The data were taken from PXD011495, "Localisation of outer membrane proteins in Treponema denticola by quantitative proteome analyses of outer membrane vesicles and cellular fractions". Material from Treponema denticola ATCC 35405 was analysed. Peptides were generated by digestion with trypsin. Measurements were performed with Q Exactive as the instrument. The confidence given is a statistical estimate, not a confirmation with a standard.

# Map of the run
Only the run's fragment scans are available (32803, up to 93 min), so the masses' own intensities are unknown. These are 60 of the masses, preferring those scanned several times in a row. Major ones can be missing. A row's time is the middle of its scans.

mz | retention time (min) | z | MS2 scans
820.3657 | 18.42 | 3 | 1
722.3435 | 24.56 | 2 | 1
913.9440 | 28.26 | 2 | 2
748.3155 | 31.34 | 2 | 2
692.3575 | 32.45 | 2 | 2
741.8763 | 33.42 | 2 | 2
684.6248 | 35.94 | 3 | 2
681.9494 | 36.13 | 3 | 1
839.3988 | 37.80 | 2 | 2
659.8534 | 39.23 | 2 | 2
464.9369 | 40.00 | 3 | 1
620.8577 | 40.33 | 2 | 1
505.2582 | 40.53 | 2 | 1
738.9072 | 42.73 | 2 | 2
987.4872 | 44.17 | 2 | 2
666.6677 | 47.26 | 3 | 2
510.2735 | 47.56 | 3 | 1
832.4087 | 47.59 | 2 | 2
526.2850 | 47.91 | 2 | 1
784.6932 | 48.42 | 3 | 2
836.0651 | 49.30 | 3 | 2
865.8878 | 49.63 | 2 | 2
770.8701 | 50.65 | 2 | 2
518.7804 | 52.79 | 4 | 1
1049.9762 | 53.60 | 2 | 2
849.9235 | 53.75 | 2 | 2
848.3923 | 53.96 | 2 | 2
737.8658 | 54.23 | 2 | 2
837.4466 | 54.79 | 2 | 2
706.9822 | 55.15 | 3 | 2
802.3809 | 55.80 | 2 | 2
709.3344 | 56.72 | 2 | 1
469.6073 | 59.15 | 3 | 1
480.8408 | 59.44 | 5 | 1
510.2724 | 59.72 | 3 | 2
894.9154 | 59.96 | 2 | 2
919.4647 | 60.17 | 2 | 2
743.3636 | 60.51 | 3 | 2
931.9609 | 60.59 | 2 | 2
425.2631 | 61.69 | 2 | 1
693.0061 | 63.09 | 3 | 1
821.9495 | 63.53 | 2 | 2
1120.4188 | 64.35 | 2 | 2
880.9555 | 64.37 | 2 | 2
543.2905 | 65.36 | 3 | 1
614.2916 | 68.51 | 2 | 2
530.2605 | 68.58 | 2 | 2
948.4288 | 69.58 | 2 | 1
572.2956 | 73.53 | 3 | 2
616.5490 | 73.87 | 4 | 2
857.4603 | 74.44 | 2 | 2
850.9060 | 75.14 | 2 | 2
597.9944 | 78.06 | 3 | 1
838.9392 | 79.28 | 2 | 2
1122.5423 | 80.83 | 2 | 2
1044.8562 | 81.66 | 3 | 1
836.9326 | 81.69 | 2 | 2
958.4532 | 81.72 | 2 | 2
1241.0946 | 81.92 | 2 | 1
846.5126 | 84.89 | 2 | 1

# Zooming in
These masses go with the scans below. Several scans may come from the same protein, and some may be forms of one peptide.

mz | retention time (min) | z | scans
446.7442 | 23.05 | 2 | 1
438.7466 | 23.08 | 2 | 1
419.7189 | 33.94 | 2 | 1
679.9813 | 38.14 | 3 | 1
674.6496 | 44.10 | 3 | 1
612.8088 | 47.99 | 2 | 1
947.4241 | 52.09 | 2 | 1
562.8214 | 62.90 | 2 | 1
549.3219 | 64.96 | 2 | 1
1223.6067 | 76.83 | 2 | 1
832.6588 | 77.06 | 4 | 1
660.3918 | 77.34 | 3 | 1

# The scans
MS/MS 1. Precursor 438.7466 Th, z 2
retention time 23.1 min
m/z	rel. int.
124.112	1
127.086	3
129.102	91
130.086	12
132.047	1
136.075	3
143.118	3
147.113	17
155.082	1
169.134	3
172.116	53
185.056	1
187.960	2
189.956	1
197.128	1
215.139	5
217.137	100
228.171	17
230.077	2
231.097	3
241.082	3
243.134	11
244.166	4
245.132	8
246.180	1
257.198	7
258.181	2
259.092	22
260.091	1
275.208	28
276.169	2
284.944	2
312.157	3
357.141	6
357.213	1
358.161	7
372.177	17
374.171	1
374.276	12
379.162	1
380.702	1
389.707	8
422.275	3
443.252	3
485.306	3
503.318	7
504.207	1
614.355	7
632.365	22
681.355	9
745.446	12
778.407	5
Ions assigned: 129.102 y1-H2O, 130.086 y1-NH3, 147.113 y1, 215.139 int. IE-CO, 217.137 a2, 228.171 int. VK, 231.097 int. EE-CO, 241.082 int. EE-H2O, 243.134 int. IE, 245.132 b2, 257.198 y2-H2O, 258.181 y2-NH3, 259.092 int. EE, 275.208 y2, 357.213 int. EVK, 358.161 int. EEV, 372.177 int. IEE, 374.171 b3, 374.276 y3, 485.306 y4-H2O, 503.318 y4, 614.355 y5-H2O, 632.365 y5, 745.446 y6
Proposed sequence: MIEEVKK [almost certain]

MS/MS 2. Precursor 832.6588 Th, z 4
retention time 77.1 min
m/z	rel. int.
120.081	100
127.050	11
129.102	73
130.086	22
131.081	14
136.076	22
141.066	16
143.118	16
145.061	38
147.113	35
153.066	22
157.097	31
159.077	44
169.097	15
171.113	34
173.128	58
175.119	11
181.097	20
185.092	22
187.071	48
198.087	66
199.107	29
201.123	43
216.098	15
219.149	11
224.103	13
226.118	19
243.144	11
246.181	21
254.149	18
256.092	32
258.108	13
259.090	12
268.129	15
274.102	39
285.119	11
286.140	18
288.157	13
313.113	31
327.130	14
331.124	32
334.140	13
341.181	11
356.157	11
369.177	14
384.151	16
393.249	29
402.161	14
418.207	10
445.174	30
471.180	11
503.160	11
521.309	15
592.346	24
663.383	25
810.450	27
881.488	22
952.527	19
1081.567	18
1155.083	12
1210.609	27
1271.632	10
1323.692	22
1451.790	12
Ions assigned: 120.081 F immonium, 127.050 b2-H2O, 129.102 y1-H2O, 130.086 y1-NH3, 131.081 int. SA-CO, 141.066 int. SA-H2O, 145.061 b2, 147.113 y1, 157.097 int. SP-CO, 159.077 int. SA, 171.113 int. PT-CO, 173.128 int. SL-CO, 181.097 int. PT-H2O, 185.092 int. SP, 187.071 int. AD, 198.087 b3-H2O, 199.107 int. PT, 201.123 int. SL, 216.098 b3, 243.144 int. NK, 246.181 y2, 256.092 int. SAD-H2O, 258.108 int. ADA, 259.090 int. EE, 268.129 int. SPT-H2O, 274.102 int. SAD, 286.140 int. SPT, 288.157 int. SLS, 313.113 b4-H2O, 331.124 b4, 384.151 b5-H2O, 393.249 y3, 402.161 b5, 418.207 int. FAAQ, 445.174 int. PTMD, 471.180 b6-H2O, 503.160 int. DEEE, 521.309 y4, 592.346 y5, 663.383 y6, 810.450 y7, 881.488 y8, 952.527 y9, 1081.567 y10, 1155.083 y20²⁺, 1210.609 y11, 1323.692 y12, 1451.790 y13
Proposed sequence: GSADASLSPTMDEEEINKKIEEAAFAAQFVK via the M+1 peak [almost certain]

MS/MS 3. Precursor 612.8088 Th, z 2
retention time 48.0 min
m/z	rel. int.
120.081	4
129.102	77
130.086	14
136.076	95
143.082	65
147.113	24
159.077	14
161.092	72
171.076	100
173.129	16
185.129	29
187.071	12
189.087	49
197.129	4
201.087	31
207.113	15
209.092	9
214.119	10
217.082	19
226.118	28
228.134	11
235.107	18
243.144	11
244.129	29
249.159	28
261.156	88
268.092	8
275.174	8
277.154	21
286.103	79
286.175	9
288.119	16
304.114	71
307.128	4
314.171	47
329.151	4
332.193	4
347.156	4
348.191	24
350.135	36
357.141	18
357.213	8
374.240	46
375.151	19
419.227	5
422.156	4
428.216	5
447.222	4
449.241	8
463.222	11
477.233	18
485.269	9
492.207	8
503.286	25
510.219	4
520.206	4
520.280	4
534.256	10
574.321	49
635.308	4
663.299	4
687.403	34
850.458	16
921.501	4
Ions assigned: 129.102 y1-H2O, 130.086 y1-NH3, 136.076 Y immonium, 147.113 y1, 159.077 int. DA-CO, 161.092 a2, 171.076 b2-H2O, 185.129 int. IA, 187.071 int. DA, 189.087 b2, 201.087 int. AE, 207.113 int. AY-CO, 217.082 int. TD, 228.134 int. IN, 235.107 int. AY, 243.144 y2-H2O, 244.129 y2-NH3, 249.159 int. YI-CO, 261.156 y2, 277.154 int. YI, 286.103 b3-H2O, 288.119 int. TDA, 304.114 b3, 314.171 int. IAE, 347.156 a4, 348.191 int. AYI, 350.135 int. DAY, 357.141 b4-H2O, 357.213 y3-NH3, 374.240 y3, 375.151 b4, 419.227 int. AYIA, 428.216 int. AEIN, 463.222 int. DAYI, 477.233 int. YIAE, 485.269 y4-H2O, 503.286 y4, 520.206 b5-H2O, 574.321 y5, 687.403 y6, 921.501 y8
Proposed sequence: STDAYIAEINK [almost certain]

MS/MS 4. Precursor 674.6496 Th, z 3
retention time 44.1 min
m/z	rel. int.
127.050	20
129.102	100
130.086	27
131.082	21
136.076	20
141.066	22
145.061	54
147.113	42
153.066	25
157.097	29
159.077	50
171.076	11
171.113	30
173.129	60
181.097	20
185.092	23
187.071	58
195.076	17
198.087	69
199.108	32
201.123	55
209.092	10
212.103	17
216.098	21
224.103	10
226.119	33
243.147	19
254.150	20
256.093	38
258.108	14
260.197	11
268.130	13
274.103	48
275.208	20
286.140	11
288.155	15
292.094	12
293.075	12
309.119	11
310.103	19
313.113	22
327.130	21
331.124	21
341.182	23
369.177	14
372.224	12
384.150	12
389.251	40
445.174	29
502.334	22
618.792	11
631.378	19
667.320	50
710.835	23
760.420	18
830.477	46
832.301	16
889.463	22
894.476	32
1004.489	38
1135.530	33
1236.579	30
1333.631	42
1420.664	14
Ions assigned: 127.050 b2-H2O, 129.102 y1-H2O, 130.086 y1-NH3, 145.061 b2, 147.113 y1, 198.087 b3-H2O, 216.098 b3, 256.093 int. SAD-H2O, 258.108 int. ADA, 268.130 int. SPT-H2O, 274.103 int. SAD, 275.208 y2, 286.140 int. SPT, 288.155 int. SLS, 313.113 b4-H2O, 331.124 b4, 372.224 y3-NH3, 384.150 b5-H2O, 389.251 y3, 445.174 int. PTMD, 502.334 y4, 618.792 y10²⁺, 631.378 y5, 667.320 y11²⁺, 710.835 y12²⁺, 760.420 y6, 889.463 y7, 1004.489 y8, 1135.530 y9, 1236.579 y10, 1333.631 y11, 1420.664 y12
Proposed sequence: GSADASLSPTMDEEEINKK [almost certain]

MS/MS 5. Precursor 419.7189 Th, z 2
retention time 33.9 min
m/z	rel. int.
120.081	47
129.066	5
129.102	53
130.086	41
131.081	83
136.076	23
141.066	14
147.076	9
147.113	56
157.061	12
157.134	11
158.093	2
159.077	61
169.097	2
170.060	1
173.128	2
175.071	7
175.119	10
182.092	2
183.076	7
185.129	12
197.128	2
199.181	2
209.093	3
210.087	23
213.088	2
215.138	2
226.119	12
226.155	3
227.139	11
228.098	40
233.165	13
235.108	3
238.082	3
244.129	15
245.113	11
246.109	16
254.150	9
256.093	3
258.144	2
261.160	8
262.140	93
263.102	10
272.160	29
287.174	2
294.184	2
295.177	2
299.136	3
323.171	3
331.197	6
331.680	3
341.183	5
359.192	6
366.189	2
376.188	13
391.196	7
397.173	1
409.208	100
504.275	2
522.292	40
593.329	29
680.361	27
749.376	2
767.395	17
Ions assigned: 120.081 F immonium, 129.102 y1-H2O, 130.086 y1-NH3, 131.081 a2, 141.066 b2-H2O, 147.076 int. SS-CO, 147.113 y1, 157.061 int. SS-H2O, 157.134 int. AL-CO, 159.077 b2, 175.071 int. SS, 185.129 int. AL, 228.098 b3-H2O, 233.165 int. LF-CO, 235.108 int. FD-CO, 244.129 y2-H2O, 245.113 y2-NH3, 246.109 b3, 254.150 int. SAL-H2O, 261.160 int. LF, 262.140 y2, 263.102 int. FD, 272.160 int. SAL, 299.136 b4-H2O, 331.680 y6-H2O²⁺, 359.192 int. SSAL, 376.188 int. LFD, 391.196 y3-H2O, 409.208 y3, 522.292 y4, 593.329 y5, 680.361 y6, 749.376 y7-H2O, 767.395 y7
Proposed sequence: ASSALFDK [almost certain]

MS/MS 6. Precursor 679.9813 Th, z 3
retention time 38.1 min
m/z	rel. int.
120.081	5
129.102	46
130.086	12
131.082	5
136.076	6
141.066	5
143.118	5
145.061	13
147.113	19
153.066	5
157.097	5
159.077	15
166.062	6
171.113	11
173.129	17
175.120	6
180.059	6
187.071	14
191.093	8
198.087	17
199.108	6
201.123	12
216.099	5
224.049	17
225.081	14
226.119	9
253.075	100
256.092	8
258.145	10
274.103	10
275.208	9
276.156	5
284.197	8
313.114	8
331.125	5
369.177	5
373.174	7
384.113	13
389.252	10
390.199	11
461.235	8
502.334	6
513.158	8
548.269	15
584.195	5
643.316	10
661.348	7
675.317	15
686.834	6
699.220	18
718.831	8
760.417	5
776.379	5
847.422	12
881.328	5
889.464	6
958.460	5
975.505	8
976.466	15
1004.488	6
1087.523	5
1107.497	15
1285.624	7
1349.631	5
Against scan 4, the neutral mass is about 16.00 Da heavier. The peaks in common include that scan's b4, y1, y2, y3, y4, y6, y7 and y8. Moved by the same mass, divided by the ion's charge: that scan's y11 to 1349.631, y11²⁺ to 675.317, y12²⁺ to 718.831.
Ions assigned: 129.102 y1-H2O, 130.086 y1-NH3, 145.061 b2, 147.113 y1, 198.087 b3-H2O, 216.099 b3, 256.092 int. SAD-H2O, 274.103 int. SAD, 275.208 y2, 313.114 b4-H2O, 331.125 b4, 389.252 y3, 502.334 y4, 643.316 y11-CH4SO²⁺, 675.317 y11²⁺, 686.834 y12-CH4SO²⁺, 718.831 y12²⁺, 760.417 y6, 889.464 y7, 1004.488 y8, 1087.523 y9-CH4SO, 1285.624 y11-CH4SO, 1349.631 y11
Proposed sequence: GSADASLSPTM(+15.99)DEEEINKK [almost certain]

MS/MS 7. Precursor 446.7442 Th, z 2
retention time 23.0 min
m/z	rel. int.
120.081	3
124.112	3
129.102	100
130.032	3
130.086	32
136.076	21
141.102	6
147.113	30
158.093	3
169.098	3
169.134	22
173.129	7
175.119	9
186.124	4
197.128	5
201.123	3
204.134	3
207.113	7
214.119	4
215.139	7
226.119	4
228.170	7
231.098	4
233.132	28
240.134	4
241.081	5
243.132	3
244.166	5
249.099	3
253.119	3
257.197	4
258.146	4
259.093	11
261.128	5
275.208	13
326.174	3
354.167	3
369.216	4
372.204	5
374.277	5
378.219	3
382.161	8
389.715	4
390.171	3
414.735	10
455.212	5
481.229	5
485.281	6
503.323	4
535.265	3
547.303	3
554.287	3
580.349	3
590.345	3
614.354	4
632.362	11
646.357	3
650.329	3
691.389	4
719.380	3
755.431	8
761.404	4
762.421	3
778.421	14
Relative to scan 1, the neutral mass is about 16.00 Da heavier. Recurring here: scan 1's y1, y2, y3, y4 and y5. Moved by the same mass: that scan's b2 to 261.128, b3 to 390.171.
Ions assigned: 129.102 y1-H2O, 130.086 y1-NH3, 147.113 y1, 197.128 b2-CH4SO, 233.132 a2, 257.197 y2-H2O, 261.128 b2, 275.208 y2, 326.174 b3-CH4SO, 374.277 y3, 390.171 b3, 455.212 b4-CH4SO, 503.323 y4, 554.287 b5-CH4SO, 614.354 y5-H2O, 632.362 y5
Proposed sequence: M(+15.99)IEEVKK [almost certain]

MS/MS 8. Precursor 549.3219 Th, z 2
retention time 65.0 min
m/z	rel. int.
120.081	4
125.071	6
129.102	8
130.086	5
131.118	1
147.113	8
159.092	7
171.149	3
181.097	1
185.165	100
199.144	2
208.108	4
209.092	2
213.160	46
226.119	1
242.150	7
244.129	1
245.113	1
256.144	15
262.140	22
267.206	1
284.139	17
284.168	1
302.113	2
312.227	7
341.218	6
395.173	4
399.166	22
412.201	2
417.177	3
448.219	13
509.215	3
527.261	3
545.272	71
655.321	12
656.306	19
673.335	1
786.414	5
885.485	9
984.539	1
Ions assigned: 129.102 y1-H2O, 130.086 y1-NH3, 147.113 y1, 159.092 W immonium, 171.149 int. VV-CO, 185.165 a2, 199.144 int. VV, 213.160 b2, 226.119 int. QP, 242.150 int. IQ, 244.129 y2-H2O, 245.113 y2-NH3, 256.144 int. PW-CO, 262.140 y2, 284.139 int. PW, 302.113 int. WD, 312.227 b3, 341.218 int. VIQ, 399.166 int. PWD, 412.201 int. QPW, 448.219 y3, 527.261 y4-H2O, 545.272 y4, 655.321 y5-H2O, 656.306 y5-NH3, 673.335 y5, 786.414 y6, 885.485 y7
Proposed sequence: LVVIQPWDK [almost certain]

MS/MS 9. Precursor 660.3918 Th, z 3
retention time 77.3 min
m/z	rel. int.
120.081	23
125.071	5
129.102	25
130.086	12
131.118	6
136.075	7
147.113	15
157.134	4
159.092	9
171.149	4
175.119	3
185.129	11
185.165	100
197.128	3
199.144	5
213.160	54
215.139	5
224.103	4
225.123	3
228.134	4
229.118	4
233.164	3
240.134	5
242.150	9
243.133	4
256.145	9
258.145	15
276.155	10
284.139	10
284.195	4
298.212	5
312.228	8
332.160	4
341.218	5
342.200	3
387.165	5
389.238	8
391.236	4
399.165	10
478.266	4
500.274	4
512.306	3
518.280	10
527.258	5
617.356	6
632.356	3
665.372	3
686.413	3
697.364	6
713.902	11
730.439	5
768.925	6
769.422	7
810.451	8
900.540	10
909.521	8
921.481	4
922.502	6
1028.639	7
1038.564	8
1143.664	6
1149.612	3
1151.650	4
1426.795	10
Relative to scan 8, this peptide measures about 881.52 Da heavier. Recurring here: scan 8's b2, b3 and y1. Shifted by that mass: that scan's y2 to 1143.664 (y10 here), y4 to 1426.795 (y12 here).
Ions assigned: 129.102 y1-H2O, 130.086 y1-NH3, 147.113 y1, 159.092 W immonium, 171.149 int. VV-CO, 185.165 a2, 199.144 int. VV, 213.160 b2, 215.139 int. EI-CO, 225.123 int. EI-H2O, 229.118 int. VE, 242.150 int. IQ, 243.133 int. EI, 256.145 int. PW-CO, 258.145 y2-H2O, 276.155 y2, 284.139 int. PW, 284.195 int. GLL, 312.228 b3, 341.218 int. VIQ, 342.200 int. LVE, 389.238 y3, 399.165 int. PWD, 500.274 y4-H2O, 518.280 y4, 527.258 int. PWDK, 617.356 y5, 665.372 y11²⁺, 697.364 int. PWDKGL, 713.902 y12²⁺, 730.439 y6, 768.925 y13-H2O²⁺, 769.422 y13-NH3²⁺, 900.540 y8, 1028.639 y9, 1143.664 y10, 1426.795 y12
Proposed sequence: LVVIQPWDKGLLVEIEK [almost certain]

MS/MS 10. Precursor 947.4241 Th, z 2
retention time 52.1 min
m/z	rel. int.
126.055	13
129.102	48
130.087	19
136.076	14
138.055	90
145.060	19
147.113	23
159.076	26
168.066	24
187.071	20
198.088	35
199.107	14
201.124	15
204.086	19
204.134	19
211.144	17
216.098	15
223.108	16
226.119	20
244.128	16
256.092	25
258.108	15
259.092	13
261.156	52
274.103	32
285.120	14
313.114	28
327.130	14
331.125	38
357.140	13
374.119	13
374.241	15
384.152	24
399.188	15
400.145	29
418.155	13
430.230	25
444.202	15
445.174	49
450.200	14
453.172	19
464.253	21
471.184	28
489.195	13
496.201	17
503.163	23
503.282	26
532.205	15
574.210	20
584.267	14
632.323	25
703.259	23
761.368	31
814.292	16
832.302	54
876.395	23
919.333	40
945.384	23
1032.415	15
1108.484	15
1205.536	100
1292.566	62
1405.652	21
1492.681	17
Against scan 4, the neutral mass is about 128.09 Da lighter. Recurring here: scan 4's b2, b3, b4 and y1. Moved by the same mass: that scan's y3 to 261.156 (y2 here), y4 to 374.241 (y3 here), y5 to 503.282 (y4 here), y6 to 632.323 (y5 here), y7 to 761.368 (y6 here).
Ions assigned: 129.102 y1-H2O, 130.087 y1-NH3, 145.060 b2, 147.113 y1, 159.076 int. SA, 187.071 int. AD, 198.088 b3-H2O, 199.107 int. PT, 201.124 int. SL, 216.098 b3, 244.128 y2-NH3, 256.092 int. SAD-H2O, 258.108 int. ADA, 259.092 int. EE, 261.156 y2, 274.103 int. SAD, 313.114 b4-H2O, 331.125 b4, 374.119 int. DEE, 374.241 y3, 384.152 b5-H2O, 445.174 int. PTMD, 471.184 b6-H2O, 489.195 b6, 503.163 int. DEEE, 503.282 y4, 584.267 b7-H2O, 632.323 y5, 703.259 int. PTMDEE, 761.368 y6, 876.395 y7, 1108.484 y9, 1205.536 y10, 1292.566 y11, 1405.652 y12, 1492.681 y13
Proposed sequence: GSADASLSPTMDEEEINK [almost certain]

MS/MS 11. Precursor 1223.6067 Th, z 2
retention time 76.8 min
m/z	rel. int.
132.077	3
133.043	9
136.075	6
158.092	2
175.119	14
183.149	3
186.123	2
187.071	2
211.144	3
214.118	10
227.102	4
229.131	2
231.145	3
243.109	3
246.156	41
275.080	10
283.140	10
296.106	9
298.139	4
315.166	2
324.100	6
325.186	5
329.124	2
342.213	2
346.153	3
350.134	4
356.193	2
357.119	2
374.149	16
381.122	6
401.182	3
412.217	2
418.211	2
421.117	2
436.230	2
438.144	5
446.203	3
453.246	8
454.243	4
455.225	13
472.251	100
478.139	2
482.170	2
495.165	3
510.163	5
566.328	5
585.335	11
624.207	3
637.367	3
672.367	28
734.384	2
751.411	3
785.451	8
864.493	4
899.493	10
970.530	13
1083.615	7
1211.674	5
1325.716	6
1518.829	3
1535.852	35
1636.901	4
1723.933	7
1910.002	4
Ions assigned: 133.043 C(cam) immonium, 136.075 Y immonium, 158.092 y1-NH3, 175.119 y1, 183.149 int. PL-CO, 186.123 a2, 187.071 int. GE, 211.144 int. PL, 214.118 b2, 227.102 int. PE, 229.131 y2-NH3, 243.109 int. NQ, 246.156 y2, 275.080 int. NC(+57.02), 296.106 int. C(+57.02)Y-CO, 298.139 int. PEA, 315.166 int. NIS, 324.100 int. C(+57.02)Y, 325.186 int. PLN, 346.153 a3, 350.134 int. YGE, 356.193 int. LNQ, 357.119 b3-NH3, 374.149 b3, 381.122 int. C(+57.02)YG, 438.144 int. NC(+57.02)Y, 453.246 int. PLNQ, 454.243 y4-H2O, 455.225 y4-NH3, 472.251 y4, 495.165 int. NC(+57.02)YG, 510.163 int. C(+57.02)YGE, 566.328 int. PLNQL, 585.335 y5, 637.367 int. PLNQLA, 672.367 y6, 785.451 y7, 899.493 y8, 970.530 y9, 1083.615 y10, 1211.674 y11, 1325.716 y12, 1518.829 y14-NH3, 1535.852 y14, 1636.901 y15, 1723.933 y16, 1910.002 y18
Proposed sequence: VNC(+57.02)YGESTPLNQLANISIPEAR [almost certain]

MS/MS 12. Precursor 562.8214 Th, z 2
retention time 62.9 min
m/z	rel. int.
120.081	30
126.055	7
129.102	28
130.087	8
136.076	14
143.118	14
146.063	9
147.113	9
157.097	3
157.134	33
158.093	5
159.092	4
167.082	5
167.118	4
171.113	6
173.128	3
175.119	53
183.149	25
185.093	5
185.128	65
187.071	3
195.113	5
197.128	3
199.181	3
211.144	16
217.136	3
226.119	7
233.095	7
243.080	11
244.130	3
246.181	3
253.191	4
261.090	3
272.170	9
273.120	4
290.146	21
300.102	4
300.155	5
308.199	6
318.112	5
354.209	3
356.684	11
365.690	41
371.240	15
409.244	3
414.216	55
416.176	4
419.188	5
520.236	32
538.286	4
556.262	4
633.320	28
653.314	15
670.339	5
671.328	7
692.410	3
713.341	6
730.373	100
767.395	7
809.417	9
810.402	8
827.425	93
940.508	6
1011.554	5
Ions assigned: 157.134 a2, 158.093 y1-NH3, 167.118 b2-H2O, 175.119 y1, 183.149 int. IP-CO, 185.128 b2, 195.113 int. PP, 211.144 int. IP, 273.120 y2-NH3, 290.146 y2, 308.199 int. IPP, 356.684 y6-H2O²⁺, 365.690 y6²⁺, 409.244 int. PPLT, 414.216 y7²⁺, 419.188 y3, 520.236 y4, 538.286 int. PPLTE, 556.262 int. PLTED, 633.320 y5, 653.314 int. PPLTED, 713.341 y6-NH3, 730.373 y6, 809.417 y7-H2O, 810.402 y7-NH3, 827.425 y7, 940.508 y8, 1011.554 y9
Proposed sequence: IAIPPLTEDR [almost certain]

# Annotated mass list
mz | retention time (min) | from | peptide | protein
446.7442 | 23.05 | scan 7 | M(+15.99)IEEVKK | frr
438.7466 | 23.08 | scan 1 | MIEEVKK | frr
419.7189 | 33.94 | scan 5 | ASSALFDK | frr
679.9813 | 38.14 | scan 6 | GSADASLSPTM(+15.99)DEEEINKK | Modulator of DNA gyrase family protein (Q73N46)
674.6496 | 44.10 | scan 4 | GSADASLSPTMDEEEINKK | Modulator of DNA gyrase family protein (Q73N46)
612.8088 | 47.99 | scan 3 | STDAYIAEINK | frr
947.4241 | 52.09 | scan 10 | GSADASLSPTMDEEEINK | Modulator of DNA gyrase family protein (Q73N46)
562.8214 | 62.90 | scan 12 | IAIPPLTEDR | frr
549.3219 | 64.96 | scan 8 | LVVIQPWDK | frr
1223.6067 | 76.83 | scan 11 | VNC(+57.02)YGESTPLNQLANISIPEAR | frr
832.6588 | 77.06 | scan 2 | GSADASLSPTMDEEEINKKIEEAAFAAQFVK via the M+1 peak | Modulator of DNA gyrase family protein (Q73N46)
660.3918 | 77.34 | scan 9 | LVVIQPWDKGLLVEIEK | frr

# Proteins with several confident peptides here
- Scans 1, 3, 5, 7, 8, 9, 11 and 12: 7 peptides of Ribosome-recycling factor (frr, P61310). These scans cover residues 1-7, 32-39, 42-80, 100-109 and 163-173 of its 185 residues.
- Scans 2, 4, 6 and 10: 3 peptides of Modulator of DNA gyrase family protein (TDE_1310, Q73N46). These scans cover residues 65-95 of its 432 residues.